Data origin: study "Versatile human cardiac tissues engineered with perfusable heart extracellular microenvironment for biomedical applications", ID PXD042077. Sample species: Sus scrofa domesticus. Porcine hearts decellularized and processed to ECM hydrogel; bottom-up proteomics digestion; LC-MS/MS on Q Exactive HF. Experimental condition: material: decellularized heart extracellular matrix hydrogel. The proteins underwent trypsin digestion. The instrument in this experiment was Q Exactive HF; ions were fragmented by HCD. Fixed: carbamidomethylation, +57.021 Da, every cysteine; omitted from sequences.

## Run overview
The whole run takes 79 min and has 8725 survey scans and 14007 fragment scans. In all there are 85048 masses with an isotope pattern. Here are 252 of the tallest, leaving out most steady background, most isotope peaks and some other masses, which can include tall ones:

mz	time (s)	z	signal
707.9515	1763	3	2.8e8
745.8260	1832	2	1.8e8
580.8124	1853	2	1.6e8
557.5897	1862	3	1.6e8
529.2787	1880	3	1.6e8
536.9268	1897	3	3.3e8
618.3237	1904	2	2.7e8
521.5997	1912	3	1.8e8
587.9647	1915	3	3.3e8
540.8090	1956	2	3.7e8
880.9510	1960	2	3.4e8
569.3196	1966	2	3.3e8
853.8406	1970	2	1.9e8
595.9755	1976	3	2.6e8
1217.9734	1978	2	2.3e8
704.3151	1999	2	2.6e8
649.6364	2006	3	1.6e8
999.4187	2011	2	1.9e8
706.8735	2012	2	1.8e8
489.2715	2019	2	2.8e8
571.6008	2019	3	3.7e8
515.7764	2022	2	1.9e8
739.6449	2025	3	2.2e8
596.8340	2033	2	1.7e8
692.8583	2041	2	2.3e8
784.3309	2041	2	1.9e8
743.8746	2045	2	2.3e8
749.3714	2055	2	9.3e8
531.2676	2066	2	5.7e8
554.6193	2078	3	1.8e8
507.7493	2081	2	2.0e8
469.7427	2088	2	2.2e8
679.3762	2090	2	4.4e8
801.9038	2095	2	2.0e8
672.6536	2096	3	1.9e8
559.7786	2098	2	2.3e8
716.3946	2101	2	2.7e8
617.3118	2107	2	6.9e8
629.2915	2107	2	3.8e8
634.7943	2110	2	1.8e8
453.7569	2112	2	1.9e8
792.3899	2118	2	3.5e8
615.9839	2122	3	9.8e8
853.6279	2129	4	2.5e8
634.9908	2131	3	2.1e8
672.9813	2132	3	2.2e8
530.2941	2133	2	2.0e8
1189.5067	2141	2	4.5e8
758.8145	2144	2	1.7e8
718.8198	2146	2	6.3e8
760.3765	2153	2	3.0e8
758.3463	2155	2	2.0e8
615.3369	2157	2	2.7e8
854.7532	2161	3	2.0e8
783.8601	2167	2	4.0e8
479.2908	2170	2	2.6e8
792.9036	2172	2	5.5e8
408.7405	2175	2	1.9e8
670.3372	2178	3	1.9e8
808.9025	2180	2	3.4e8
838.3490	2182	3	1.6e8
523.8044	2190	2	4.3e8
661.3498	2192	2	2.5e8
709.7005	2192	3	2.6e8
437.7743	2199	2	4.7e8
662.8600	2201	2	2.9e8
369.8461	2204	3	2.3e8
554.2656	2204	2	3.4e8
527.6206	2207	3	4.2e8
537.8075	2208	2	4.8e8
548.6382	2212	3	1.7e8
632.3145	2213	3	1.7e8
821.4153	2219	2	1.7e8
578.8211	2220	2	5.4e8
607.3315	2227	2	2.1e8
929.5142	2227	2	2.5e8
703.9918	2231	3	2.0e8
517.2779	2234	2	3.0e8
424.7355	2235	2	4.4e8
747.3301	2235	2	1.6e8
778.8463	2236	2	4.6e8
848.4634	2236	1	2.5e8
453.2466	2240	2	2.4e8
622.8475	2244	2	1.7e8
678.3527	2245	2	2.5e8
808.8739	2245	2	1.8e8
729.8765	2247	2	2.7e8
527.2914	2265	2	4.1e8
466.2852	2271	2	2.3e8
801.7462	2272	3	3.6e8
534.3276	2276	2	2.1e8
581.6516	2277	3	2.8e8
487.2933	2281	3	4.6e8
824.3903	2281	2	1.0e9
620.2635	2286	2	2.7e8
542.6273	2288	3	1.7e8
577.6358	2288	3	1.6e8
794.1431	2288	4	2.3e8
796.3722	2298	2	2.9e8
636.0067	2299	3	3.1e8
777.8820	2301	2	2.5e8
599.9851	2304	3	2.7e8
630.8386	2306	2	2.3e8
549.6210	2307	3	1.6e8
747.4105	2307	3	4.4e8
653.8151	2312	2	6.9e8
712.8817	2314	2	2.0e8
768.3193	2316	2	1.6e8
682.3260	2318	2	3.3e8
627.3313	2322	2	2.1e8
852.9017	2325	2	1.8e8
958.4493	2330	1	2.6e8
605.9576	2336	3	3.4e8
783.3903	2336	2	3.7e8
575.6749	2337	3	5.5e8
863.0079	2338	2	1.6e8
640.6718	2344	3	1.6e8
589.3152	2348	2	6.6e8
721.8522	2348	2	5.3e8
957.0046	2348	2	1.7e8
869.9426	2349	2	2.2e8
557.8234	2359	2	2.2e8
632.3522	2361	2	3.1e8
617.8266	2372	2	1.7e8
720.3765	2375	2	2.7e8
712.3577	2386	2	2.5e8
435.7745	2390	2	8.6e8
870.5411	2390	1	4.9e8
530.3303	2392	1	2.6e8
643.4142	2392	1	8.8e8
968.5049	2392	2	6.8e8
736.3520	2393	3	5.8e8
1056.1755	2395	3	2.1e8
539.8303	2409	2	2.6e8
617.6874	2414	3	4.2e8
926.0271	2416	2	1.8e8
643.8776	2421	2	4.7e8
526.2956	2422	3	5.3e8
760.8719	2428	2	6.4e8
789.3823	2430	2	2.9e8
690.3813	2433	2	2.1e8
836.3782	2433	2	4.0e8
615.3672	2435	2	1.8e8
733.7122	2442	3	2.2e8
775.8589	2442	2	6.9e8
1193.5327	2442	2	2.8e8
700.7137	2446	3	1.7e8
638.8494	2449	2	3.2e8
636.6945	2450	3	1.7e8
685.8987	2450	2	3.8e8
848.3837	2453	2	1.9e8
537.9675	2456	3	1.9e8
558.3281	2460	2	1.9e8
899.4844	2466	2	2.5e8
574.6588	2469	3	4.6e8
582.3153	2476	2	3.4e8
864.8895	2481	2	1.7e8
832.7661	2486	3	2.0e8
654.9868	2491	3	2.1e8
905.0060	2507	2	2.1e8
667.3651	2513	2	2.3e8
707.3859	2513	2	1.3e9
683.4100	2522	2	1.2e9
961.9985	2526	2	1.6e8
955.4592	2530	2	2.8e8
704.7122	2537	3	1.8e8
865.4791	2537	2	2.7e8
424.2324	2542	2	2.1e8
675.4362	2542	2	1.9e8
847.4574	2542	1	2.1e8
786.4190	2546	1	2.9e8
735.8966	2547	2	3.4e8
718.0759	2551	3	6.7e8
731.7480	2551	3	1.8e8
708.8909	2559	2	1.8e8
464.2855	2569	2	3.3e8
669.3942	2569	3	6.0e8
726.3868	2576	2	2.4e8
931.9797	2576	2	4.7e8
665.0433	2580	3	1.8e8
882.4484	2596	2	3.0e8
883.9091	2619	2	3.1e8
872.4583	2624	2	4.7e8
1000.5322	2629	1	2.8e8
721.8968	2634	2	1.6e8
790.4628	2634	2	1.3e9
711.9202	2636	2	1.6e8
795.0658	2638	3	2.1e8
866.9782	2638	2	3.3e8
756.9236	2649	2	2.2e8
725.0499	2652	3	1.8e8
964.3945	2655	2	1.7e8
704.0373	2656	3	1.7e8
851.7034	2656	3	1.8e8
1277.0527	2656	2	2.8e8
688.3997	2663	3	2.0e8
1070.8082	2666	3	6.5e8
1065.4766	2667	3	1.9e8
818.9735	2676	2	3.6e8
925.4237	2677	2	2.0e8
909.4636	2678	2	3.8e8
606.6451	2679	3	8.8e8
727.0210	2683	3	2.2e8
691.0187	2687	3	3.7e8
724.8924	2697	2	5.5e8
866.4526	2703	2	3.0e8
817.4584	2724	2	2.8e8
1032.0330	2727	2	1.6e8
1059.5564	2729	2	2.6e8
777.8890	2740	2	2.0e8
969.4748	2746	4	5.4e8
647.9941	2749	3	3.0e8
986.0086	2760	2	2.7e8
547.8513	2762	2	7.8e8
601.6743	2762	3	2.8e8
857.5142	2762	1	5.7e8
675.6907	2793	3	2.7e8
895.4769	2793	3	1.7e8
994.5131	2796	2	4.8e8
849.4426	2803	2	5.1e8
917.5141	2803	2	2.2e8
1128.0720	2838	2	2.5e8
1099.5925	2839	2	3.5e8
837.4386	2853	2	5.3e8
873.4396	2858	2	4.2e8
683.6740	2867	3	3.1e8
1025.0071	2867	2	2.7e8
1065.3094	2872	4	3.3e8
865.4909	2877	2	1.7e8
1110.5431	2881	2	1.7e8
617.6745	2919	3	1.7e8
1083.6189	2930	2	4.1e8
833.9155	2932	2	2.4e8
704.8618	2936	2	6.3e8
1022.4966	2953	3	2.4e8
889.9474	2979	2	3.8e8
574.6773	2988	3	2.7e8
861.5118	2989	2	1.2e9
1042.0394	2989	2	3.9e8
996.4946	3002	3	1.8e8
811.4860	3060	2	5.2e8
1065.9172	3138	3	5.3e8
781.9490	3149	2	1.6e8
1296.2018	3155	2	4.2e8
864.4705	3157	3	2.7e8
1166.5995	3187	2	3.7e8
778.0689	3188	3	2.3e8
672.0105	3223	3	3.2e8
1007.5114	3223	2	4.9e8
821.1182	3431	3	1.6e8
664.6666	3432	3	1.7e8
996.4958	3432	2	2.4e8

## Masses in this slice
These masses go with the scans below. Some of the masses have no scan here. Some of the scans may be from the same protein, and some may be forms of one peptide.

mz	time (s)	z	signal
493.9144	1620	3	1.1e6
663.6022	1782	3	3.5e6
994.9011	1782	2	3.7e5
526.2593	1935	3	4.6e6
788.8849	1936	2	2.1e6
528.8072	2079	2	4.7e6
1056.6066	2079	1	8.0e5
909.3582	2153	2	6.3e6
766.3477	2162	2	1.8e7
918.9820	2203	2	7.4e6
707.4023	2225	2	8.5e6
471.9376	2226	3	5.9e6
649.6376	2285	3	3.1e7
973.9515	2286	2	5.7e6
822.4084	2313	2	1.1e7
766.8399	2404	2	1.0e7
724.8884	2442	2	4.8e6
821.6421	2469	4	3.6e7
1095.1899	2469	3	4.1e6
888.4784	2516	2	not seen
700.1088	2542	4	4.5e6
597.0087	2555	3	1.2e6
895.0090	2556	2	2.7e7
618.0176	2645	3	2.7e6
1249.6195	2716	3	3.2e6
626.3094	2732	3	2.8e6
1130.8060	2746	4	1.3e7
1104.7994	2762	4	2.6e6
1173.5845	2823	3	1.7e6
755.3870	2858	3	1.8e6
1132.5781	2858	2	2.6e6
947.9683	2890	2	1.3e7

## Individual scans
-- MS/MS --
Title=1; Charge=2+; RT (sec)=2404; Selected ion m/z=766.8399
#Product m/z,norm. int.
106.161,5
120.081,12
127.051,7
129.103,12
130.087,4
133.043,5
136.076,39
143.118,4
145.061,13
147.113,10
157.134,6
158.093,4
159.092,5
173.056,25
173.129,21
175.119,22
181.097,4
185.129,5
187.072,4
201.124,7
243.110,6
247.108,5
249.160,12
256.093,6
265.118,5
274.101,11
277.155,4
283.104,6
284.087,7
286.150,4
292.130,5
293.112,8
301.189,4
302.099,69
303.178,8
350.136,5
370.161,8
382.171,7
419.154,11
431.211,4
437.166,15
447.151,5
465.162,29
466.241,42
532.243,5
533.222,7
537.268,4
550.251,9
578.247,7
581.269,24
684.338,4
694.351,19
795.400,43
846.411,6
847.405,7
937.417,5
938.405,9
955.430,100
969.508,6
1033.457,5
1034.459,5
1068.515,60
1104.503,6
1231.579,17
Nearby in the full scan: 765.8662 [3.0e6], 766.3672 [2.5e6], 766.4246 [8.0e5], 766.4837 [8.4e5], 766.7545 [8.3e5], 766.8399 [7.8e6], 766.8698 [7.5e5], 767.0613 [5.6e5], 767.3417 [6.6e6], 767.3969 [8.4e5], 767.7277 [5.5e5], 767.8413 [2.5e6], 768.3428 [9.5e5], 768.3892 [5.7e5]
Ions assigned: [(175.119, "y1"), (303.178, "y2"), (466.241, "y3"), (581.269, "y4"), (694.351, "y5"), (795.400, "y6"), (955.430, "y7"), (1068.515, "y8"), (1231.579, "y9"), (173.056, "b2"), (302.099, "b3"), (465.162, "b4"), (578.247, "b5"), (158.093, "y1-NH3"), (286.150, "y2-NH3"), (937.417, "y7-H2O"), (938.405, "y7-NH3"), (284.087, "b3-H2O"), (447.151, "b4-H2O"), (145.061, "a2"), (274.101, "a3"), (437.166, "a4"), (550.251, "a5"), (187.072, "int(GE)"), (249.160, "int(YL-CO)"), (265.118, "int(EY-CO)"), (277.155, "int(YL)"), (292.130, "int(YQ)"), (293.112, "int(EY)"), (350.136, "int(GEY)"), (133.043, "C(cam) immonium"), (136.076, "Y immonium")]
Suggested sequence: N[Deamidated]GEYLCTLDYQR - firm, 98%

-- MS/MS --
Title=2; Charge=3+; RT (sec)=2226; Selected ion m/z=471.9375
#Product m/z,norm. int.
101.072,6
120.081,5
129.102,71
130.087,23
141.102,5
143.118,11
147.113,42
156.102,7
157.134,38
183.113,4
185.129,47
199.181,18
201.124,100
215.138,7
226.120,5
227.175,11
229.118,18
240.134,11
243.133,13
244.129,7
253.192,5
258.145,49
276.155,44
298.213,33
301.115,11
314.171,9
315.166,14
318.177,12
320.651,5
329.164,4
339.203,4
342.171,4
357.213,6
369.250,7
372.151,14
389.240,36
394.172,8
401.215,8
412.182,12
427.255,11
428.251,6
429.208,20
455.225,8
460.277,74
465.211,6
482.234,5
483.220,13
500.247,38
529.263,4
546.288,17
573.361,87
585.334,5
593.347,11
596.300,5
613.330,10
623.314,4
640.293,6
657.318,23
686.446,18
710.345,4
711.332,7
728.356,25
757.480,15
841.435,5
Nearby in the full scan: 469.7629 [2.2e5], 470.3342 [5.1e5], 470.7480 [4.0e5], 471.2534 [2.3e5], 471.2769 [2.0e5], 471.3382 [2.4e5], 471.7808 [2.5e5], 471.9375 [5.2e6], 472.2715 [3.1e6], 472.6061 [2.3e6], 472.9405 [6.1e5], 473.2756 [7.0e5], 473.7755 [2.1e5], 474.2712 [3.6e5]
Ions assigned: [(147.113, "y1"), (276.155, "y2"), (389.240, "y3"), (460.277, "y4"), (573.361, "y5"), (686.446, "y6"), (757.480, "y7"), (593.347, "y11++"), (229.118, "b2"), (357.213, "b3"), (529.263, "b5"), (657.318, "b6"), (329.164, "b6++"), (728.356, "b7"), (841.435, "b8"), (129.102, "y1-H2O"), (130.087, "y1-NH3"), (258.145, "y2-H2O"), (339.203, "b3-H2O"), (640.293, "b6-NH3"), (320.651, "b6-NH3++"), (710.345, "b7-H2O"), (711.332, "b7-NH3"), (201.124, "a2"), (157.134, "int(AL-CO)"), (185.129, "int(AL)"), (199.181, "int(LL-CO)"), (215.138, "int(LE-CO)"), (227.175, "int(LL)"), (243.133, "int(LE)"), (244.129, "int(KN[Deamidated])"), (298.213, "int(ALL)"), (301.115, "int(N[Deamidated]GQ)"), (314.171, "int(ALE)"), (369.250, "int(ALLA)"), (372.151, "int(N[Deamidated]GQA)"), (427.255, "int(LALE)"), (429.208, "int(KN[Deamidated]GQ)"), (101.072, "Q immonium")]
Suggested sequence: DIKN[Deamidated]GQALLALEK - good, 95%

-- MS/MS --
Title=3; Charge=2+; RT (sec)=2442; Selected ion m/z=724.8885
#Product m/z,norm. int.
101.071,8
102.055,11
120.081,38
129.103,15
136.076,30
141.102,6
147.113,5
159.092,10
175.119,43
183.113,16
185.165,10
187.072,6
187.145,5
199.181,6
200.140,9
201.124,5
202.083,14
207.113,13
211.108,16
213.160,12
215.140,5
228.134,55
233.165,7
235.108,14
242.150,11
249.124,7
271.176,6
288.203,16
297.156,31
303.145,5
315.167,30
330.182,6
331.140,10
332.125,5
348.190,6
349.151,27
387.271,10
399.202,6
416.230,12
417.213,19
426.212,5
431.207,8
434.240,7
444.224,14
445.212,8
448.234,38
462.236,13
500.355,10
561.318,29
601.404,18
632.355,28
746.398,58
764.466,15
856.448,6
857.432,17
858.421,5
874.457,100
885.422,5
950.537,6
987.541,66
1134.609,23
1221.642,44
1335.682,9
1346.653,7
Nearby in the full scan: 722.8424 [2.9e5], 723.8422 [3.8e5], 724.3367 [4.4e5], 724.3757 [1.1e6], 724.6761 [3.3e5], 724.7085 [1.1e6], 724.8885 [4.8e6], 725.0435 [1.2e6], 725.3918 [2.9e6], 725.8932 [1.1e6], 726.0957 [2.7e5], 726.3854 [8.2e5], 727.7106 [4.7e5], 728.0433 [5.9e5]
Ions assigned: [(175.119, "y1"), (288.203, "y2"), (448.234, "y3"), (561.318, "y4"), (632.355, "y5"), (746.398, "y6"), (874.457, "y7"), (987.541, "y8"), (1134.609, "y9"), (1221.642, "y10"), (1335.682, "y11"), (228.134, "b2"), (315.167, "b3"), (462.236, "b4"), (271.176, "y2-NH3"), (431.207, "y3-NH3"), (857.432, "y7-NH3"), (211.108, "b2-NH3"), (297.156, "b3-H2O"), (444.224, "b4-H2O"), (445.212, "b4-NH3"), (200.140, "a2"), (434.240, "a4"), (202.083, "int(NS)"), (207.113, "int(SF-CO)"), (235.108, "int(SF)"), (242.150, "int(IQ)"), (330.182, "int(SFI-H2O)"), (331.140, "int(NSF-H2O)"), (348.190, "int(SFI)"), (349.151, "int(NSF)"), (101.071, "Q immonium"), (120.081, "F immonium")]
Suggested sequence: INSFIQNAICLR - firm, 99%

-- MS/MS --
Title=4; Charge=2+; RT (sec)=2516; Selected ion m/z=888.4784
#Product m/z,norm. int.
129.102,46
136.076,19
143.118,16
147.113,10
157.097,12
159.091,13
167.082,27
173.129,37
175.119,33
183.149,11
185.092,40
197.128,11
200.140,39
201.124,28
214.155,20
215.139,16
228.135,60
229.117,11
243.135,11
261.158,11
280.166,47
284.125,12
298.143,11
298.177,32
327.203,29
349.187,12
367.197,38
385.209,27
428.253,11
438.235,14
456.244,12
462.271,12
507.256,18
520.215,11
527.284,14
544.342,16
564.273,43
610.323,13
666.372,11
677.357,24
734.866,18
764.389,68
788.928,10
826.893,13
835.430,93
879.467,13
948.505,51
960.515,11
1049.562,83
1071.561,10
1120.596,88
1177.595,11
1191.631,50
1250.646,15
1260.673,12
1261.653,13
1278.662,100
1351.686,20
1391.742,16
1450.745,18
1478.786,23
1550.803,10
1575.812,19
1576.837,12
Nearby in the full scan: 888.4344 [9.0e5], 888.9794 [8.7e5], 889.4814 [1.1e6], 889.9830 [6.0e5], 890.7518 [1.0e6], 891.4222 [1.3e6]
Ions assigned: [(175.119, "y1"), (349.187, "y3"), (507.256, "y5"), (564.273, "y6"), (677.357, "y7"), (764.389, "y8"), (835.430, "y9"), (948.505, "y10"), (1049.562, "y11"), (1120.596, "y12"), (1191.631, "y13"), (1278.662, "y14"), (1391.742, "y15"), (1478.786, "y16"), (1575.812, "y17"), (201.124, "b2"), (298.177, "b3"), (385.209, "b4"), (1260.673, "y14-H2O"), (1261.653, "y14-NH3"), (280.166, "b3-H2O"), (367.197, "b4-H2O"), (173.129, "a2"), (879.467, "parent-H2O++"), (157.097, "int(PS-CO)"), (167.082, "int(PS-H2O)"), (185.092, "int(PS)"), (197.128, "int(TL-H2O)"), (215.139, "int(TL)"), (228.135, "int(LGG)"), (456.244, "int(PSLSA)"), (527.284, "int(PSLSAA)")]
Suggested sequence: SLPSLSAATLASLGGTSSR - firm, 99%

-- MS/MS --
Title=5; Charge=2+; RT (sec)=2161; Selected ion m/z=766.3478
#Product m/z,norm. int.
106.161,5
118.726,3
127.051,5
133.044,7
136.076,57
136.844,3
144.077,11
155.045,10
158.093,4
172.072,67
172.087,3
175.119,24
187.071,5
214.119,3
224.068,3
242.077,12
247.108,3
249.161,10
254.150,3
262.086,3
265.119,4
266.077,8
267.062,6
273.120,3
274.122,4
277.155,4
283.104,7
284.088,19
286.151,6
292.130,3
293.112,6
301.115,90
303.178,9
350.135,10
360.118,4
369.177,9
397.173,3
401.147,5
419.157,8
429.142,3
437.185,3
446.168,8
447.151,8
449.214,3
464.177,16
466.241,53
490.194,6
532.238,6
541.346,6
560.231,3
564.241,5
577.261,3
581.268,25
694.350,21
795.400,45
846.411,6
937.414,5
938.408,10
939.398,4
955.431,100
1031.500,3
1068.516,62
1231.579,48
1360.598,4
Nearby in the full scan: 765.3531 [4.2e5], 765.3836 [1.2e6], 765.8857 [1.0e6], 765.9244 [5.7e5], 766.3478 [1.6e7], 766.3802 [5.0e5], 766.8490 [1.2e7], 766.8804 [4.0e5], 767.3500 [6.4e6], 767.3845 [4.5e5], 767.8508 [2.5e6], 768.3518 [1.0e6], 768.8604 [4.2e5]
Relative to scan 1, the neutral mass is about 0.98 Da lighter. Shared peaks include scan 1's y2, y3, y4, y5, y6, y7, y8 and y9. Moved by the same mass: that scan's b2 to 172.072, b3 to 301.115, b4 to 464.177, b5 to 577.261.
Ions assigned: [(175.119, "y1"), (303.178, "y2"), (466.241, "y3"), (581.268, "y4"), (694.350, "y5"), (795.400, "y6"), (955.431, "y7"), (1068.516, "y8"), (1231.579, "y9"), (172.072, "b2"), (301.115, "b3"), (464.177, "b4"), (577.261, "b5"), (158.093, "y1-NH3"), (286.151, "y2-NH3"), (449.214, "y3-NH3"), (564.241, "y4-NH3"), (937.414, "y7-H2O"), (938.408, "y7-NH3"), (155.045, "b2-NH3"), (283.104, "b3-H2O"), (284.088, "b3-NH3"), (446.168, "b4-H2O"), (447.151, "b4-NH3"), (560.231, "b5-NH3"), (144.077, "a2"), (273.120, "a3"), (187.071, "int(GE)"), (249.161, "int(YL-CO)"), (262.086, "int(CT)"), (265.119, "int(EY-CO)"), (274.122, "int(LC)"), (277.155, "int(YL)"), (292.130, "int(YQ)"), (293.112, "int(EY)"), (350.135, "int(GEY)"), (437.185, "int(YLC)"), (490.194, "int(CTLD)"), (133.044, "C(cam) immonium"), (136.076, "Y immonium")]
Suggested sequence: NGEYLCTLDYQR - firm, 99%

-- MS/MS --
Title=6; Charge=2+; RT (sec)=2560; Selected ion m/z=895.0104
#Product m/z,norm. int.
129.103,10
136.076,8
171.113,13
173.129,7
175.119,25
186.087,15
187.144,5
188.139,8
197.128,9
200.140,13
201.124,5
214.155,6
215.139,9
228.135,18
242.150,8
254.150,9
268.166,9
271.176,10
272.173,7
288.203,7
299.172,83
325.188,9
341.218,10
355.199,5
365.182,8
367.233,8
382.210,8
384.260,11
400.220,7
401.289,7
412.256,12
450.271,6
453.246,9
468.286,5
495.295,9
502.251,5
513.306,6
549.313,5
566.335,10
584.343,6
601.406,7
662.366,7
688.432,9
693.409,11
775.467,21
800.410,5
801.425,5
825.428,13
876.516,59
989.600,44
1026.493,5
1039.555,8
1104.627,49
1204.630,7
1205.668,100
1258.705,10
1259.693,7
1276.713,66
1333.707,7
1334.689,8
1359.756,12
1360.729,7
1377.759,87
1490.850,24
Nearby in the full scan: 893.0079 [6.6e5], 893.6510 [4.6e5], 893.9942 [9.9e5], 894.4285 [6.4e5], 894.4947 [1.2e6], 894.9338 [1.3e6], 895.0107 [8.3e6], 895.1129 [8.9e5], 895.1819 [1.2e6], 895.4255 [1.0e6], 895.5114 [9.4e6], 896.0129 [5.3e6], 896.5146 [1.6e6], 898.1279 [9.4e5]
Ions assigned: [(175.119, "y1"), (288.203, "y2"), (401.289, "y3"), (601.406, "y5"), (688.432, "y6"), (775.467, "y7"), (876.516, "y8"), (989.600, "y9"), (1104.627, "y10"), (1205.668, "y11"), (1276.713, "y12"), (1377.759, "y13"), (1490.850, "y14"), (171.113, "b2"), (299.172, "b3"), (412.256, "b4"), (513.306, "b5"), (584.343, "b6"), (800.410, "b8"), (384.260, "y3-NH3"), (1258.705, "y12-H2O"), (1259.693, "y12-NH3"), (1359.756, "y13-H2O"), (1360.729, "y13-NH3"), (566.335, "b6-H2O"), (271.176, "a3"), (173.129, "int(SL-CO)"), (186.087, "int(GQ)"), (187.144, "int(LT-CO)"), (197.128, "int(LT-H2O)"), (201.124, "int(SL)"), (214.155, "int(QL-CO)"), (215.139, "int(LT)"), (242.150, "int(QL)"), (400.220, "int(GQLT)")]
Suggested sequence: LGQLTATDITSSSLLLR - firm, 99%

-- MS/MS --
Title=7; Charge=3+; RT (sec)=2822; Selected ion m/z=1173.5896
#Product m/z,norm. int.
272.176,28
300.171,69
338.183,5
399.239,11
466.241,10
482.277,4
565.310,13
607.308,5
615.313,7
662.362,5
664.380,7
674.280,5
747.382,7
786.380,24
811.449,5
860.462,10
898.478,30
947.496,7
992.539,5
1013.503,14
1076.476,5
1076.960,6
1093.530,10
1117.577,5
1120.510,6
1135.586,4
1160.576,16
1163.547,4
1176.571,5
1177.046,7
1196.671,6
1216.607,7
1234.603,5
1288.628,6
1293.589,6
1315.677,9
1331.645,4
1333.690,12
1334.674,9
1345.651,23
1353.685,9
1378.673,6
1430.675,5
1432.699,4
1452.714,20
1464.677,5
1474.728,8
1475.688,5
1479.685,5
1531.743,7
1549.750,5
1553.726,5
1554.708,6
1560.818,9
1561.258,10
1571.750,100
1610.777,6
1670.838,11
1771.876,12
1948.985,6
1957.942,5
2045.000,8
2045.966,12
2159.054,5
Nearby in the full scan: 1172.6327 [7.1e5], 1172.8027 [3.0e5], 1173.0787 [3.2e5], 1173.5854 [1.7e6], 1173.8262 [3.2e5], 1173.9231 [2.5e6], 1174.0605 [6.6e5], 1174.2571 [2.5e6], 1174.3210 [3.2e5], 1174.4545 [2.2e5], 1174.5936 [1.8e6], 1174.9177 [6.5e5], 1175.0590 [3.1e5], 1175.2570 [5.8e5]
Ions assigned: [(338.183, "y2"), (466.241, "y3"), (565.310, "y4"), (664.380, "y5"), (811.449, "y6"), (898.478, "y7"), (1013.503, "y8"), (1160.576, "y9"), (1288.628, "y10"), (1345.651, "y11"), (1571.750, "y13"), (786.380, "y13++"), (1670.838, "y14"), (1771.876, "y15"), (1957.942, "y16"), (2045.000, "y17"), (1353.685, "y23++"), (1452.714, "y25++"), (300.171, "b2"), (399.239, "b3"), (615.313, "b5"), (1553.726, "y13-H2O"), (1554.708, "y13-NH3"), (482.277, "b4-H2O"), (1093.530, "b10-H2O"), (272.176, "a2"), (662.362, "int(PNSLHL)"), (674.280, "int(PEGQFD)")]
Suggested sequence: LWVTDPTPNSLHLSWTVPEGQFDSFVVQYR - firm, 99%

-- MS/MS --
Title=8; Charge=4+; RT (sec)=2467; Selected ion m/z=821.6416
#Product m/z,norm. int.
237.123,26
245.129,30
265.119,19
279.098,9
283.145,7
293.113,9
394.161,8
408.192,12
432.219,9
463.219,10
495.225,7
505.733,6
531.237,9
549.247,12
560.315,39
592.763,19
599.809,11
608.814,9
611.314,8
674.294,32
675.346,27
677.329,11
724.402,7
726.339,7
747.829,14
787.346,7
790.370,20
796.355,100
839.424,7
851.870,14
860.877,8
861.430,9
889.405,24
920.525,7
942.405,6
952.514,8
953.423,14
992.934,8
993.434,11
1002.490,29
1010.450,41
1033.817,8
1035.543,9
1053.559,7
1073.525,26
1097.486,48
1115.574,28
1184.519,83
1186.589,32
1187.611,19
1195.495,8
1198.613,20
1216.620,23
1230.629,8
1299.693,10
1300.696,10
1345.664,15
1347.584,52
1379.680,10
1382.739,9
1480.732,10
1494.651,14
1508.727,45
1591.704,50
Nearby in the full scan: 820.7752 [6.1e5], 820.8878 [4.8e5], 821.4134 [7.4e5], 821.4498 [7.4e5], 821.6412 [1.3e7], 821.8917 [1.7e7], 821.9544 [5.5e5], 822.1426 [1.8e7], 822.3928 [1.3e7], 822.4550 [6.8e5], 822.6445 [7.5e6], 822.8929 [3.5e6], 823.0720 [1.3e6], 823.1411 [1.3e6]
Ions assigned: [(432.219, "y3"), (560.315, "y4"), (675.346, "y5"), (790.370, "y6"), (953.423, "y7"), (1010.450, "y8"), (505.733, "y8++"), (1097.486, "y9"), (549.247, "y9++"), (1184.519, "y10"), (592.763, "y10++"), (1347.584, "y11"), (674.294, "y11++"), (1494.651, "y12"), (747.829, "y12++"), (1591.704, "y13"), (796.355, "y13++"), (531.237, "y13+++"), (860.877, "y14++"), (942.405, "y15++"), (992.934, "y16++"), (1033.817, "y25+++"), (463.219, "b4"), (1073.525, "b9"), (1299.693, "b11"), (993.434, "y8-NH3"), (787.346, "y13-H2O++"), (851.870, "y14-H2O++"), (1382.739, "b12-H2O"), (237.123, "int(TY-CO)"), (245.129, "int(PF)"), (265.119, "int(TY)"), (279.098, "int(YD)"), (293.113, "int(YE)"), (394.161, "int(TYE)"), (408.192, "int(PFY)"), (495.225, "int(PFYS)"), (1300.696, "b11 isotope")]
Suggested sequence: AIYDIERPDLITYEPFYSSGYDDKQER - firm, 99%

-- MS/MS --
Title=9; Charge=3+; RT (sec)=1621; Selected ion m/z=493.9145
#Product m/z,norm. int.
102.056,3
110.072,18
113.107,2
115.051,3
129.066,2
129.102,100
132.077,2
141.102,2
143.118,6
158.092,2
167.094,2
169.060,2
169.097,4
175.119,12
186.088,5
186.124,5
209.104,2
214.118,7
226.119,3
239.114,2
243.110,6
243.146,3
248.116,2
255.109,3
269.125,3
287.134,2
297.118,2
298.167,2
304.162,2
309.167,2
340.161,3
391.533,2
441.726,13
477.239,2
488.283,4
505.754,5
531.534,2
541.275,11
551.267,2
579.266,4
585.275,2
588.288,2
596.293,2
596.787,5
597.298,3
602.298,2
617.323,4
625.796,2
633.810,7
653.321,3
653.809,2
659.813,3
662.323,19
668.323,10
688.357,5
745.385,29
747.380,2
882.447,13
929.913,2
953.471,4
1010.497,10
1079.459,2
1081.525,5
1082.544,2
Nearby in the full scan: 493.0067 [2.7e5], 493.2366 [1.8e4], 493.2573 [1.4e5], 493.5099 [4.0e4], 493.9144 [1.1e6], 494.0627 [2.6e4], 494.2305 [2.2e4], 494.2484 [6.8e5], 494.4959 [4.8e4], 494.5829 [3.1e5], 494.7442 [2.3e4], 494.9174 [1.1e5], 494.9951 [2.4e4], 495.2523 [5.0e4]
Ions assigned: none
Suggested sequence: none found

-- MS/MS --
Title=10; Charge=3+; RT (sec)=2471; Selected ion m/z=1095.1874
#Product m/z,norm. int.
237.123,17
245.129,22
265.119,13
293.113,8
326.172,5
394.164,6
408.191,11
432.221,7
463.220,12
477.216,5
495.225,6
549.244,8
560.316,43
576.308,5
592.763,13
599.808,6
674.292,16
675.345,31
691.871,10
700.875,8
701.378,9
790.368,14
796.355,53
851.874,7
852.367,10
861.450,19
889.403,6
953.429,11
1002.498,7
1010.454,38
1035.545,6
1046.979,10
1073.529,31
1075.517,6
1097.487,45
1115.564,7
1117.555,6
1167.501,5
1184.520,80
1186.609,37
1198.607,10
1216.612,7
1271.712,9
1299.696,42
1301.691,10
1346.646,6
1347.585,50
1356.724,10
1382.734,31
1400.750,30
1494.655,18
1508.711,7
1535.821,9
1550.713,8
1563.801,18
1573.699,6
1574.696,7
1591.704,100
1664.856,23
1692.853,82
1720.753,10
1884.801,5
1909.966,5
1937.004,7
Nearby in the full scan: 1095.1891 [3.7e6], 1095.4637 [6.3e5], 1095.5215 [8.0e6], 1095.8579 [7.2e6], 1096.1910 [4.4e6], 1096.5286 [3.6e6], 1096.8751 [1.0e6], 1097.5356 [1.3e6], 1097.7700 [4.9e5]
The same neutral mass as scan 8, in a different charge state and at about the same time. The peaks in common include that scan's y9++, y10, y10++, y11, y11++, y12, y13 and y13++.
Ions assigned: [(432.221, "y3"), (560.316, "y4"), (675.345, "y5"), (790.368, "y6"), (953.429, "y7"), (477.216, "y7++"), (1010.454, "y8"), (1097.487, "y9"), (549.244, "y9++"), (1184.520, "y10"), (592.763, "y10++"), (1347.585, "y11"), (674.292, "y11++"), (1494.655, "y12"), (1591.704, "y13"), (796.355, "y13++"), (1720.753, "y14"), (463.220, "b4"), (576.308, "b5"), (861.450, "b7"), (1073.529, "b9"), (1186.609, "b10"), (1299.696, "b11"), (1400.750, "b12"), (700.875, "b12++"), (1563.801, "b13"), (1692.853, "b14"), (1167.501, "y10-NH3"), (1573.699, "y13-H2O"), (1574.696, "y13-NH3"), (851.874, "y14-H2O++"), (852.367, "y14-NH3++"), (1382.734, "b12-H2O"), (691.871, "b12-H2O++"), (1535.821, "a13"), (1664.856, "a14"), (237.123, "int(TY-CO)"), (245.129, "int(PF)"), (265.119, "int(TY)"), (293.113, "int(YE)"), (326.172, "int(PDL)"), (394.164, "int(TYE)"), (408.191, "int(PFY)"), (495.225, "int(PFYS)"), (701.378, "b12++ isotope")]
Suggested sequence: AIYDIERPDLITYEPFYSSGYDDKQER - firm, 99%

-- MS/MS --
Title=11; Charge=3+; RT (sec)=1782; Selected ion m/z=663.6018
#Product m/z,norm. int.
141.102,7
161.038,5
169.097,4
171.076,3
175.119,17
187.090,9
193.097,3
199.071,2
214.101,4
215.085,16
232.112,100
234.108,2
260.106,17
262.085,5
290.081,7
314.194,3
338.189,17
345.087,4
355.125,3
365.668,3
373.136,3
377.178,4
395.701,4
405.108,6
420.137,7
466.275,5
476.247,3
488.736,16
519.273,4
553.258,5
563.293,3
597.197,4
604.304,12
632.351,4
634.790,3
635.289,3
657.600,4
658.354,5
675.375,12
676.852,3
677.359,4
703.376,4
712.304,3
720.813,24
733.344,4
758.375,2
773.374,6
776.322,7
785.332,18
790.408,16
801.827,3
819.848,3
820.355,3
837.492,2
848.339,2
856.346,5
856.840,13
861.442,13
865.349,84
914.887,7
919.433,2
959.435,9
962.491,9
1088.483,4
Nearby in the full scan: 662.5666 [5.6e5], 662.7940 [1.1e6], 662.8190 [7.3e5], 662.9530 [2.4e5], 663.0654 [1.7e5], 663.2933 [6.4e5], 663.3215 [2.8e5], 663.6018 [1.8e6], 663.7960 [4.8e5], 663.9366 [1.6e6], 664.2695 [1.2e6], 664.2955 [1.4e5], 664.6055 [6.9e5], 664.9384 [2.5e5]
Ions assigned: [(175.119, "y1"), (675.375, "y5"), (338.189, "y5++"), (790.408, "y6"), (395.701, "y6++"), (919.433, "y7"), (488.736, "y8++"), (553.258, "y9++"), (634.790, "y10++"), (720.813, "y12++"), (785.332, "y13++"), (865.349, "y14++"), (914.887, "y15++"), (260.106, "b2"), (420.137, "b3"), (314.194, "y2-NH3"), (773.374, "y6-NH3"), (959.435, "y8-NH3"), (1088.483, "y9-NH3"), (712.304, "y12-NH3++"), (776.322, "y13-H2O++"), (856.346, "y14-H2O++"), (856.840, "y14-NH3++"), (232.112, "a2"), (657.600, "parent-H2O+++"), (262.085, "int(CE-CO)"), (290.081, "int(CE)"), (405.108, "int(CED)"), (635.289, "y10++ isotope")]
Suggested sequence: CVCEDGYEGEDCAIRR - firm, 99%
Probably co-isolated: DSCTASVQVSDR/2 at m/z 662.79, with y3 377.178, y4 476.247, y5 604.304, y6 703.376, y8 861.442, y9 962.491

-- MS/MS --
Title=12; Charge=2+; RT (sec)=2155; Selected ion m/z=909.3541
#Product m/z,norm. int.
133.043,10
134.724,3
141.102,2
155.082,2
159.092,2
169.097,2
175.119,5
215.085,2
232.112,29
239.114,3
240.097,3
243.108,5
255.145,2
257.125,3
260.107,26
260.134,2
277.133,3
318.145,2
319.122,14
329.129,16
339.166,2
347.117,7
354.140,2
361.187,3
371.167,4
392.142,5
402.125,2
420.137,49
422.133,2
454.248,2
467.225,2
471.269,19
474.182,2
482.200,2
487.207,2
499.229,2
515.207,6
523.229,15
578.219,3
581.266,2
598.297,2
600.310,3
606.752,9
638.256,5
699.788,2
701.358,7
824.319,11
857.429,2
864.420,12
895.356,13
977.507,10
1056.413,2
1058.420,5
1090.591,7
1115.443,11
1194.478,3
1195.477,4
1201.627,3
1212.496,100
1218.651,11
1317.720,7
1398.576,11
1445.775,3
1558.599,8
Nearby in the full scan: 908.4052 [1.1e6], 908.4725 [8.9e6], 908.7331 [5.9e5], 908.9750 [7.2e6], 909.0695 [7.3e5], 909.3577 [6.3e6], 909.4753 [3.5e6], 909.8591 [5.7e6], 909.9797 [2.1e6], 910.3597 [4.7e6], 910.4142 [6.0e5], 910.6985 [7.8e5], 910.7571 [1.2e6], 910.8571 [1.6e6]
Ions assigned: [(175.119, "y1"), (523.229, "y4"), (638.256, "y5"), (824.319, "y7"), (895.356, "y8"), (1058.420, "y9"), (1115.443, "y10"), (1212.496, "y11"), (606.752, "y11++"), (1398.576, "y12"), (699.788, "y12++"), (1558.599, "y13"), (260.107, "b2"), (420.137, "b3"), (1194.478, "y11-H2O"), (1195.477, "y11-NH3"), (402.125, "b3-H2O"), (133.043, "a1"), (232.112, "a2"), (392.142, "a3"), (155.082, "int(PG)"), (318.145, "int(PGY)"), (319.122, "int(CW-CO)"), (347.117, "int(CW)"), (159.092, "W immonium")]
Suggested sequence: CVCWPGYAGEDCSTR - firm, 99%
Probably co-isolated: GGQQQVQLLYTEPGAAR/2 at m/z 908.47, with b3 243.108, b4 371.167, y5 471.269, b5 499.229, b6 598.297, y6 600.310, y7 701.358, y8 864.420, y9 977.507, y10 1090.591, y11 1218.651, y12 1317.720, y13 1445.775

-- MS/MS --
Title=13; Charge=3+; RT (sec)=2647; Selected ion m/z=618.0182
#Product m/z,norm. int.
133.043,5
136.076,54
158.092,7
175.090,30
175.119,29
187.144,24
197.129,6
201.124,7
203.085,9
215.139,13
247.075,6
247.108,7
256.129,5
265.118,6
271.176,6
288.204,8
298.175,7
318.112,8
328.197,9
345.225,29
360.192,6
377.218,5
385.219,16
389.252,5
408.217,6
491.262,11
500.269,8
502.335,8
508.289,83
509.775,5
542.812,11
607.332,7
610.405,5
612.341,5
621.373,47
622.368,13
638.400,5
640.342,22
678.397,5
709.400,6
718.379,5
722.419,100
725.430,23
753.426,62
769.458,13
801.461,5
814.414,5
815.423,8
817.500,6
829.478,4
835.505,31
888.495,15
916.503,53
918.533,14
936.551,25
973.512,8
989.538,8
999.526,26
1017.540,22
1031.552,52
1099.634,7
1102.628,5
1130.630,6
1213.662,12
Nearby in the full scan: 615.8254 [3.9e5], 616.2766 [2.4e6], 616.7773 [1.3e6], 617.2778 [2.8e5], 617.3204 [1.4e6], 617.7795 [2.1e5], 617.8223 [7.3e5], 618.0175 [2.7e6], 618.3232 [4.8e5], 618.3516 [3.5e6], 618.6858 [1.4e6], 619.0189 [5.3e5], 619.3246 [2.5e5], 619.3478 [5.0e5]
Ions assigned: [(175.119, "y1"), (288.204, "y2"), (345.225, "y3"), (508.289, "y4"), (621.373, "y5"), (722.419, "y6"), (835.505, "y7"), (936.551, "y8"), (385.219, "b3"), (640.342, "b6"), (753.426, "b7"), (377.218, "b7++"), (1017.540, "b9"), (1130.630, "b10"), (158.092, "y1-NH3"), (271.176, "y2-NH3"), (328.197, "y3-NH3"), (491.262, "y4-NH3"), (817.500, "y7-H2O"), (918.533, "y8-H2O"), (999.526, "b9-H2O"), (500.269, "b9-H2O++"), (1213.662, "b11-H2O"), (607.332, "b11-H2O++"), (201.124, "a2"), (725.430, "a7"), (989.538, "a9"), (1102.628, "a10"), (612.341, "parent-NH3+++"), (187.144, "int(TL-CO)"), (197.129, "int(TL-H2O)"), (215.139, "int(TL)"), (247.108, "int(YT-H2O)"), (256.129, "int(PGT)"), (265.118, "int(YT)"), (136.076, "Y immonium")]
Suggested sequence: DLRPGTLYTLTLYGLR - firm, 99%

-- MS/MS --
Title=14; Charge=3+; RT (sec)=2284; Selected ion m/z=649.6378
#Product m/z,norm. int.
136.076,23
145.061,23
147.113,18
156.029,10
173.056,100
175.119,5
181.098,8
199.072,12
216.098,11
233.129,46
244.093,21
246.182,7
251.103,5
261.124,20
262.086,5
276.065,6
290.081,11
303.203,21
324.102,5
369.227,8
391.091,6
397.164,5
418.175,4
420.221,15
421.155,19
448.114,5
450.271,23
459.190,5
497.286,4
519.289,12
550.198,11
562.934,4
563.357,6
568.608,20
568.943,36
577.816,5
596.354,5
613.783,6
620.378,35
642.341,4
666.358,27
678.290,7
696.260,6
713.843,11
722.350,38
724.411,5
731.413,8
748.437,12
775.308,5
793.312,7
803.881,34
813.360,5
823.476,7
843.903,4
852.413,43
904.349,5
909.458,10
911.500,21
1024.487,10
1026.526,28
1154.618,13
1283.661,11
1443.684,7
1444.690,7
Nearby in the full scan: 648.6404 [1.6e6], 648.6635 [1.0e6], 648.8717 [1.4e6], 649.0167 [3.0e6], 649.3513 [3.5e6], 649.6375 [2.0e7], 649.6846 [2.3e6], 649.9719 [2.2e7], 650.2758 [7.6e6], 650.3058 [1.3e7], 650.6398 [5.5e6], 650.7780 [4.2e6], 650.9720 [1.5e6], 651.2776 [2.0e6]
Ions assigned: [(147.113, "y1"), (246.182, "y2"), (303.203, "y3"), (450.271, "y4"), (563.357, "y5"), (620.378, "y6"), (748.437, "y7"), (911.500, "y8"), (1026.526, "y9"), (1154.618, "y10"), (577.816, "y10++"), (1283.661, "y11"), (642.341, "y11++"), (1443.684, "y12"), (722.350, "y12++"), (803.881, "y13++"), (852.413, "y14++"), (568.608, "y14+++"), (173.056, "b2"), (244.093, "b3"), (731.413, "y7-NH3"), (713.843, "y12-NH3++"), (843.903, "y14-NH3++"), (904.349, "b8-NH3"), (145.061, "a2"), (216.098, "a3"), (233.129, "int(PY-CO)"), (261.124, "int(PY)"), (262.086, "int(CE-CO)"), (290.081, "int(CE)"), (324.102, "int(YC)"), (418.175, "int(CEK)"), (421.155, "int(PYC)"), (550.198, "int(PYCE)"), (678.290, "int(PYCEK)"), (136.076, "Y immonium"), (568.943, "y14+++ isotope"), (1444.690, "y12 isotope")]
Suggested sequence: DGAPYCEKDYQGLFGVK - firm, 99%
Probably co-isolated: CDDGWFVGTSR/2 at m/z 650.28, with y1 175.119, b2 276.065, b3 391.091, y4 420.221, b4 448.114, y5 519.289, y6 666.358, y8 909.458, y9 1024.487

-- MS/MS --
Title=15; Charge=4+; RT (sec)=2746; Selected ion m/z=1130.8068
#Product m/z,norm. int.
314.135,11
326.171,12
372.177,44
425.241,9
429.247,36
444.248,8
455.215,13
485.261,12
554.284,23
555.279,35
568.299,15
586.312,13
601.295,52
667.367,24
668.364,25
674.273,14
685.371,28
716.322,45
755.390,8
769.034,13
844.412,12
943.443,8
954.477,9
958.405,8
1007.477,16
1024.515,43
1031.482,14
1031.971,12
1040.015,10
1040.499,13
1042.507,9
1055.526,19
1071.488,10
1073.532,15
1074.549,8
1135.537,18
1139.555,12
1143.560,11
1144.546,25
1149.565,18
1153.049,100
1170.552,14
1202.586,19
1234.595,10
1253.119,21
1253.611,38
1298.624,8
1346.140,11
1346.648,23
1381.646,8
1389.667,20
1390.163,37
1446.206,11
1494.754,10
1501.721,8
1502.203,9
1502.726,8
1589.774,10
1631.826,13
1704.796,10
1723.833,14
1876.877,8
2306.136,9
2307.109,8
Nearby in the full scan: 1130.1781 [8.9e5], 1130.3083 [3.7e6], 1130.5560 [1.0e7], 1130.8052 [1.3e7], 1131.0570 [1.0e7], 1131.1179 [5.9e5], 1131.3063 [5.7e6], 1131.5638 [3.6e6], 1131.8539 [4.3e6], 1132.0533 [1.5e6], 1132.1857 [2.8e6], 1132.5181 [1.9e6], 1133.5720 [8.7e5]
Ions assigned: [(429.247, "y4"), (601.295, "y6"), (716.322, "y7"), (844.412, "y8"), (1007.477, "y9"), (1135.537, "y10"), (1234.595, "y11"), (1494.754, "y13"), (1631.826, "y14"), (1040.015, "y18++"), (1153.049, "y20++"), (769.034, "y20+++"), (1202.586, "y21++"), (1253.119, "y22++"), (1346.140, "y23++"), (1389.667, "y24++"), (1446.206, "y25++"), (372.177, "b3"), (485.261, "b4"), (586.312, "b5"), (685.371, "b6"), (1073.532, "b10"), (1876.877, "y16-NH3"), (1031.482, "y18-NH3++"), (1144.546, "y20-NH3++"), (1501.721, "y26-NH3++"), (568.299, "b5-H2O"), (667.367, "b6-H2O"), (954.477, "b9-H2O"), (1055.526, "b10-H2O"), (314.135, "int(PES)"), (326.171, "int(VPE)"), (555.279, "int(PESLQ)"), (668.364, "int(PESLQL)"), (1253.611, "y22++ isotope"), (1346.648, "y23++ isotope"), (1390.163, "y24++ isotope")]
Suggested sequence: LEELTVTDATPESLQLSWTVPEGQFDHFLVQYKN[Deamidated]GDGQPK as its M+2 isotope - good, 90%

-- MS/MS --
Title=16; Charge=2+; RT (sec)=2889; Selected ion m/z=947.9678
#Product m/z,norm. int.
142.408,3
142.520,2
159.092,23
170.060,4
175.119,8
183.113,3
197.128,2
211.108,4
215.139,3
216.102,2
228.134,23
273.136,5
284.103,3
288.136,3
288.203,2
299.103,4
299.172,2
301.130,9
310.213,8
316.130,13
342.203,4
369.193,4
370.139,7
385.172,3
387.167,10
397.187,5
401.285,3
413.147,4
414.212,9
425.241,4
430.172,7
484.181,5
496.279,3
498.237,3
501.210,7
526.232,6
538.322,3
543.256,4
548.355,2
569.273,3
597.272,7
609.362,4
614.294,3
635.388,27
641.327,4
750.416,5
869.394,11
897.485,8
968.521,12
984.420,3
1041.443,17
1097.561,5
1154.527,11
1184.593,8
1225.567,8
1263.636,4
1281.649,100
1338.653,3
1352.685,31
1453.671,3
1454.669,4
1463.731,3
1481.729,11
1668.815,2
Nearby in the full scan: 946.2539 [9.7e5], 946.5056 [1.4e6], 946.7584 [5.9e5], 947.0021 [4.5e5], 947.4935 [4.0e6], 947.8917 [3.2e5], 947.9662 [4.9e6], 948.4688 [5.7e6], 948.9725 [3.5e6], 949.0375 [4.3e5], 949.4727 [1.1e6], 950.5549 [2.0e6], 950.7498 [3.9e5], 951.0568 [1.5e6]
Ions assigned: [(175.119, "y1"), (288.203, "y2"), (401.285, "y3"), (548.355, "y4"), (635.388, "y5"), (750.416, "y6"), (897.485, "y7"), (968.521, "y8"), (1097.561, "y9"), (1184.593, "y10"), (1281.649, "y11"), (641.327, "y11++"), (1352.685, "y12"), (1481.729, "y13"), (228.134, "b2"), (414.212, "b3"), (543.256, "b4"), (614.294, "b5"), (1263.636, "y11-H2O"), (211.108, "b2-NH3"), (397.187, "b3-NH3"), (526.232, "b4-NH3"), (597.272, "b5-NH3"), (273.136, "int(NW-CO)"), (288.136, "int(WE-CO)"), (301.130, "int(NW)"), (316.130, "int(WE)"), (385.172, "int(EAPS)"), (387.167, "int(WEA)"), (430.172, "int(NWE)"), (501.210, "int(NWEA)"), (159.092, "W immonium")]
Suggested sequence: LNWEAPSEAFDSFLLR - firm, 99%
Probably co-isolated: LTILDLALGDSGQYVCR/2 at m/z 947.49, with b2 215.139, y7 869.394, y8 984.420, y9 1041.443, y10 1154.527, y11 1225.567, y12 1338.653, y13 1453.671

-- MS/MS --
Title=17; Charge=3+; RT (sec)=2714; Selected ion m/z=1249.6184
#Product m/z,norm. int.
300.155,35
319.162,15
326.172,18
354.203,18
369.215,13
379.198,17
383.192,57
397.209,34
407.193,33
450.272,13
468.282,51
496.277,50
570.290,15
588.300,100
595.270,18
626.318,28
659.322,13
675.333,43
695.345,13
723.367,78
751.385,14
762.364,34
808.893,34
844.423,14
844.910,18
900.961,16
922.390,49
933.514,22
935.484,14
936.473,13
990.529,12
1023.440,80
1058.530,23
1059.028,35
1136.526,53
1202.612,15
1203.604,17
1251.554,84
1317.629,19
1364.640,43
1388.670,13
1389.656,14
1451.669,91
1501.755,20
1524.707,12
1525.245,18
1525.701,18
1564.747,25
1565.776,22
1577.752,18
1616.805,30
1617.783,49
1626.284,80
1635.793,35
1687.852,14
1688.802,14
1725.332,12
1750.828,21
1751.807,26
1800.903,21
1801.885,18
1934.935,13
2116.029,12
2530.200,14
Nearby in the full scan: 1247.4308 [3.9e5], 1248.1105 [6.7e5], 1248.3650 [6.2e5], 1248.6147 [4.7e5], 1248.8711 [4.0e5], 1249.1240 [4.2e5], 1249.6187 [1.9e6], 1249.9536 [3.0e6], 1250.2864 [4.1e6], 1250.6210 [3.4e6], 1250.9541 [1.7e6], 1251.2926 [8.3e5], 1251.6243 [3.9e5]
Ions assigned: [(319.162, "y3"), (588.300, "y6"), (675.333, "y7"), (762.364, "y8"), (922.390, "y9"), (1023.440, "y10"), (1136.526, "y11"), (1251.554, "y12"), (1364.640, "y13"), (1451.669, "y14"), (1564.747, "y15"), (1635.793, "y16"), (1750.828, "y17"), (1934.935, "y19"), (1577.752, "y31++"), (1626.284, "y32++"), (300.155, "b3"), (397.209, "b4"), (496.277, "b5"), (570.290, "y6-H2O"), (1617.783, "y16-H2O"), (379.198, "b4-H2O"), (369.215, "a4"), (468.282, "a5"), (383.192, "int(LGPD)"), (407.193, "int(PPPD)"), (595.270, "int(PPPDTS)"), (626.318, "int(PPDTSK)")]
Suggested sequence: EGIPVPPPDTSKPLGPDDAIDALSLDLTCSSPTADGK - firm, 99%

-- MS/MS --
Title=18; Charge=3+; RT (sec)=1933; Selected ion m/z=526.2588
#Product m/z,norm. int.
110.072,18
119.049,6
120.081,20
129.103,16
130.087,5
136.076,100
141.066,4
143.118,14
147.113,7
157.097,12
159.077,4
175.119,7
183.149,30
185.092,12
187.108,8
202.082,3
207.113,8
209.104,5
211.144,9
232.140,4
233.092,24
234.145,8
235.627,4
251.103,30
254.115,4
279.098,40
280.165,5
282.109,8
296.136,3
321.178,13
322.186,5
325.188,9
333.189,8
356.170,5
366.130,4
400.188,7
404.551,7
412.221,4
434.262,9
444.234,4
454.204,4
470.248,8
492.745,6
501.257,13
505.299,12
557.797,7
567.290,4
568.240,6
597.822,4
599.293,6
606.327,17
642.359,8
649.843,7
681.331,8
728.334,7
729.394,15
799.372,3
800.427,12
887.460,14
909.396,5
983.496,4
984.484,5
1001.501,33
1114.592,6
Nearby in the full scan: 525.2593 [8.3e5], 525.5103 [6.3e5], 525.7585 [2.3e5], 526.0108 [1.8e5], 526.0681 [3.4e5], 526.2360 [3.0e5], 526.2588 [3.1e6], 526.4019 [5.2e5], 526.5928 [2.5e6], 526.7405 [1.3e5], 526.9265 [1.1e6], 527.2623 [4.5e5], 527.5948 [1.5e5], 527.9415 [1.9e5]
Ions assigned: [(147.113, "y1"), (234.145, "y2"), (321.178, "y3"), (434.262, "y4"), (505.299, "y5"), (642.359, "y6"), (729.394, "y7"), (800.427, "y8"), (887.460, "y9"), (444.234, "y9++"), (1001.501, "y10"), (501.257, "y10++"), (1114.592, "y11"), (557.797, "y11++"), (606.327, "y12++"), (404.551, "y12+++"), (649.843, "y13++"), (279.098, "b2"), (366.130, "b3"), (129.103, "y1-H2O"), (130.087, "y1-NH3"), (983.496, "y10-H2O"), (984.484, "y10-NH3"), (492.745, "y10-NH3++"), (251.103, "a2"), (141.066, "int(SA-H2O)"), (157.097, "int(SP-CO)"), (159.077, "int(SA)"), (183.149, "int(PI-CO)"), (185.092, "int(SP)"), (202.082, "int(NS)"), (209.104, "int(HA)"), (211.144, "int(PI)"), (296.136, "int(ASH)"), (322.186, "int(HAL)"), (325.188, "int(PIN)"), (412.221, "int(SPIN)"), (110.072, "H immonium"), (136.076, "Y immonium")]
Suggested sequence: YDSPINSASHALSSK - firm, 99%

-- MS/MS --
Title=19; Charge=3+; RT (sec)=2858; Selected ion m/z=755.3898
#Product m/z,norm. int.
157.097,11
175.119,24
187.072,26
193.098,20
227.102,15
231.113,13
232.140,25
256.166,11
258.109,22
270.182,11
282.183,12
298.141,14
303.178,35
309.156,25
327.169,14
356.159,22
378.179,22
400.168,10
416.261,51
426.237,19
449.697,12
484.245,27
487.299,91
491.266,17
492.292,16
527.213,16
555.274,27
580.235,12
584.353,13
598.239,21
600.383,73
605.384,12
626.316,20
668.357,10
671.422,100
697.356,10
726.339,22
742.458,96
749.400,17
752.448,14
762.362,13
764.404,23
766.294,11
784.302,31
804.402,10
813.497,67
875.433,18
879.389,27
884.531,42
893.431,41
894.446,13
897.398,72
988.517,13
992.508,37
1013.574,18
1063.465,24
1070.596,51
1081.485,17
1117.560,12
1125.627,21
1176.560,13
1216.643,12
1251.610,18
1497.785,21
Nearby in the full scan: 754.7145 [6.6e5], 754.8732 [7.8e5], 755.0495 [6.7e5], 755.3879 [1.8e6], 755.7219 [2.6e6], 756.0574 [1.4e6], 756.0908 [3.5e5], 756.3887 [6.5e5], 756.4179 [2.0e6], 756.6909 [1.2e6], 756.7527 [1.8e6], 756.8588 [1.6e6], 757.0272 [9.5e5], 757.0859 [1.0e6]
Ions assigned: [(175.119, "y1"), (232.140, "y2"), (303.178, "y3"), (416.261, "y4"), (487.299, "y5"), (600.383, "y6"), (671.422, "y7"), (742.458, "y8"), (813.497, "y9"), (884.531, "y10"), (1013.574, "y11"), (1070.596, "y12"), (187.072, "b2"), (527.213, "b6"), (897.398, "b10"), (1081.485, "b12"), (580.235, "b7-H2O"), (766.294, "b9-H2O"), (879.389, "b10-H2O"), (1063.465, "b12-H2O"), (1176.560, "b13-H2O"), (227.102, "int(PE)"), (256.166, "int(AAL)"), (258.109, "int(EAG)"), (298.141, "int(PEA)"), (555.274, "int(PSIGEA)")]
Suggested sequence: ADGGPEAGELPSIGEAAAALALAGR - firm, 99%

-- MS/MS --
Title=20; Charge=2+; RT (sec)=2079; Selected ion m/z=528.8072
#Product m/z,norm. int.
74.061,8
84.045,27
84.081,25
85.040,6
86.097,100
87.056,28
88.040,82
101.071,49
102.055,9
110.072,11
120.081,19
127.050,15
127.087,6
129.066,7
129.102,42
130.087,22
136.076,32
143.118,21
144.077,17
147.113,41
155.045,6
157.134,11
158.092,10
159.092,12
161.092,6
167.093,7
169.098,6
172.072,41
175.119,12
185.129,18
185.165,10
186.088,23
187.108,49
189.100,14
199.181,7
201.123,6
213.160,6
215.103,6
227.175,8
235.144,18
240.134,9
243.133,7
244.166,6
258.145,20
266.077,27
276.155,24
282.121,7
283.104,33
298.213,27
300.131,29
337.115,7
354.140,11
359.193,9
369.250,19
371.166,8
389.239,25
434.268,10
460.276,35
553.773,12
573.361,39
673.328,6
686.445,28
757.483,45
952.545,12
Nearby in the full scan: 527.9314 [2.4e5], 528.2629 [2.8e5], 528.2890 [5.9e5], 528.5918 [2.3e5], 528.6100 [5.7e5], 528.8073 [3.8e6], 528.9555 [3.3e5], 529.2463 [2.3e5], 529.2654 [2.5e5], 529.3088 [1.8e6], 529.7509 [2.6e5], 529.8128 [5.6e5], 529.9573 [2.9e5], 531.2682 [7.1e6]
Compared with scan 2, this peptide measures about 357.19 Da lighter. Shared peaks include that scan's y1, y2, y3, y4, y5, y6 and y7. Shifted by that mass: scan 2's b5 to 172.072 (b2 here), b6 to 300.131 (b3 here), b7 to 371.166 (b4 here).
Ions assigned: [(147.113, "y1"), (276.155, "y2"), (389.239, "y3"), (460.276, "y4"), (573.361, "y5"), (686.445, "y6"), (757.483, "y7"), (172.072, "b2"), (300.131, "b3"), (371.166, "b4"), (129.102, "y1-H2O"), (130.087, "y1-NH3"), (258.145, "y2-H2O"), (434.268, "y8-H2O++"), (155.045, "b2-NH3"), (282.121, "b3-H2O"), (283.104, "b3-NH3"), (354.140, "b4-NH3"), (87.056, "a1"), (144.077, "a2"), (157.134, "int(AL-CO)"), (158.092, "int(GQ-CO)"), (185.129, "int(AL)"), (186.088, "int(GQ)"), (199.181, "int(LL-CO)"), (227.175, "int(LL)"), (243.133, "int(LE)"), (298.213, "int(ALL)"), (369.250, "int(ALLA)"), (84.045, "E-H2O immonium"), (84.081, "K-NH3 immonium"), (86.097, "L/I immonium"), (101.071, "Q immonium"), (102.055, "E immonium")]
Suggested sequence: NGQALLALEK - firm, 99%

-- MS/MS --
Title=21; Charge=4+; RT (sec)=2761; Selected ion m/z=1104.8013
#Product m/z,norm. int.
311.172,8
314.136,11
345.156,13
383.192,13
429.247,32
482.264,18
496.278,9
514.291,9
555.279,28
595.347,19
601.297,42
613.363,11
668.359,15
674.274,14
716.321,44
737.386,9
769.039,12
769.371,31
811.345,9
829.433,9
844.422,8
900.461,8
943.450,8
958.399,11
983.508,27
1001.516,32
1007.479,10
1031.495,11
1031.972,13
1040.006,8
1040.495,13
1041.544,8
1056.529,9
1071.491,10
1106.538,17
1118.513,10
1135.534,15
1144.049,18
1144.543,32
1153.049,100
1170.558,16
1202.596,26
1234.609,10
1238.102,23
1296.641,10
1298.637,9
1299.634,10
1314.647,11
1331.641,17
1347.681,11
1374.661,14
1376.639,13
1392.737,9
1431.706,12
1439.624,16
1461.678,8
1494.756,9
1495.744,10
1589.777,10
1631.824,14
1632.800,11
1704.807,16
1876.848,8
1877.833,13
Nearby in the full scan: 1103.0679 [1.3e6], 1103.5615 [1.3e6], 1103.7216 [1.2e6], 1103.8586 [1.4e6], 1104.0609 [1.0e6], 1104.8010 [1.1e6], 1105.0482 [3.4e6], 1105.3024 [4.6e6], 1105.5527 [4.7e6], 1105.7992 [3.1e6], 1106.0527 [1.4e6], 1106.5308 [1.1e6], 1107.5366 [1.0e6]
Ions assigned: [(429.247, "y4"), (601.297, "y6"), (716.321, "y7"), (844.422, "y8"), (1007.479, "y9"), (1135.534, "y10"), (1234.609, "y11"), (1347.681, "y12"), (1494.756, "y13"), (1631.824, "y14"), (1040.006, "y18++"), (1153.049, "y20++"), (769.039, "y20+++"), (1202.596, "y21++"), (1238.102, "y22++"), (1374.661, "y24++"), (514.291, "b5"), (613.363, "b6"), (829.433, "b8"), (900.461, "b9"), (1001.516, "b10"), (1314.647, "b13"), (1118.513, "y10-NH3"), (1031.495, "y18-NH3++"), (1144.049, "y20-H2O++"), (1144.543, "y20-NH3++"), (496.278, "b5-H2O"), (595.347, "b6-H2O"), (983.508, "b10-H2O"), (1296.641, "b13-H2O"), (1632.800, "b30-NH3++"), (314.136, "int(PES)"), (345.156, "int(SWA)"), (383.192, "int(VPEG)"), (555.279, "int(PESLQ)"), (668.359, "int(PESLQL)"), (769.371, "y20+++ isotope")]
Suggested sequence: LGELTVTDATPESLQLSWAVPEGQFDHFLVQYKN[Deamidated]GDGQPK - firm, 98%

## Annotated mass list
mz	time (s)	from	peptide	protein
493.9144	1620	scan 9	not assigned	-
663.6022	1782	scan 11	CVCEDGYEGEDCAIRR	TNXB
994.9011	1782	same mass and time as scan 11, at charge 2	CVCEDGYEGEDCAIRR	TNXB
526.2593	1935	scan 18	YDSPINSASHALSSK	Actin binding LIM protein 1 (A0A8D1MYB8)
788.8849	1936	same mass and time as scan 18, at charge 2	YDSPINSASHALSSK	Actin binding LIM protein 1 (A0A8D1MYB8)
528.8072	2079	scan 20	NGQALLALEK	Actin binding LIM protein 1 (A0A8D1MYB8)
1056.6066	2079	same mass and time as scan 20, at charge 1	NGQALLALEK	Actin binding LIM protein 1 (A0A8D1MYB8)
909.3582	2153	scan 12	CVCWPGYAGEDCSTR	TNXB
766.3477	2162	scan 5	NGEYLCTLDYQR	Actin binding LIM protein 1 (A0A8D1MYB8)
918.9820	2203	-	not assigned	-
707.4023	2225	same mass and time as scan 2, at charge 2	DIKN[Deamidated]GQALLALEK	Actin binding LIM protein 1 (A0A8D1MYB8)
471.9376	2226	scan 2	DIKN[Deamidated]GQALLALEK	Actin binding LIM protein 1 (A0A8D1MYB8)
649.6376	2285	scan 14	DGAPYCEKDYQGLFGVK	Actin binding LIM protein 1 (A0A8D1MYB8)
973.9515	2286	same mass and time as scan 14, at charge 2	DGAPYCEKDYQGLFGVK	Actin binding LIM protein 1 (A0A8D1MYB8)
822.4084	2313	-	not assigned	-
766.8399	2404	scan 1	N[Deamidated]GEYLCTLDYQR	Actin binding LIM protein 1 (A0A8D1MYB8)
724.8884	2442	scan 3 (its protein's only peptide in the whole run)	INSFIQNAICLR	C-type lectin domain-containing protein (I3LEF9) (rests on one peptide)
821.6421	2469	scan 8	AIYDIERPDLITYEPFYSSGYDDKQER	Actin binding LIM protein 1 (A0A8D1MYB8)
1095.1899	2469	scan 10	AIYDIERPDLITYEPFYSSGYDDKQER	Actin binding LIM protein 1 (A0A8D1MYB8)
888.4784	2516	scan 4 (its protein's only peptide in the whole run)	SLPSLSAATLASLGGTSSR	LRRFIP1 (rests on one peptide)
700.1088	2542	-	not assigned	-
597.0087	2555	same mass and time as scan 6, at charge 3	LGQLTATDITSSSLLLR	TNXB
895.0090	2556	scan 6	LGQLTATDITSSSLLLR	TNXB
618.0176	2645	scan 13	DLRPGTLYTLTLYGLR	TNXB
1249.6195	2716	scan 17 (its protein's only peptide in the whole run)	EGIPVPPPDTSKPLGPDDAIDALSLDLTCSSPTADGK	CAST (rests on one peptide)
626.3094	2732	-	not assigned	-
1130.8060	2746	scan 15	LEELTVTDATPESLQLSWTVPEGQFDHFLVQYKN[Deamidated]GDGQPK as its M+2 isotope	TNXB
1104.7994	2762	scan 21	LGELTVTDATPESLQLSWAVPEGQFDHFLVQYKN[Deamidated]GDGQPK	TNXB
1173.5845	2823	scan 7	LWVTDPTPNSLHLSWTVPEGQFDSFVVQYR	TNXB
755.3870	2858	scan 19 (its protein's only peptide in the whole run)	ADGGPEAGELPSIGEAAAALALAGR	Pleckstrin homology-like domain family B member 1 (A0A8D0N9V3) (rests on one peptide)
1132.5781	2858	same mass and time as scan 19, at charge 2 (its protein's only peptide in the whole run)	ADGGPEAGELPSIGEAAAALALAGR	Pleckstrin homology-like domain family B member 1 (A0A8D0N9V3) (rests on one peptide)
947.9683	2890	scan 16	LNWEAPSEAFDSFLLR	TNXB

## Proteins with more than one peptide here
- Scans 1, 2, 5, 8, 10, 14, 18 and 20: 6 peptides of Actin binding LIM protein 1 (A0A8D1MYB8). These scans cover residues 71-82, 162-174, 198-214, 352-378 and 638-652 of its 778 residues.
- Scans 6, 7, 11, 12, 13, 15, 16 and 21: 8 peptides of Tenascin XB (TNXB, K7GRK7). These scans cover residues 350-364, 567-582, 1058-1074, 1157-1186, 1992-2031, 2200-2239, 3706-3721 and 3755-3770 of its 4277 residues.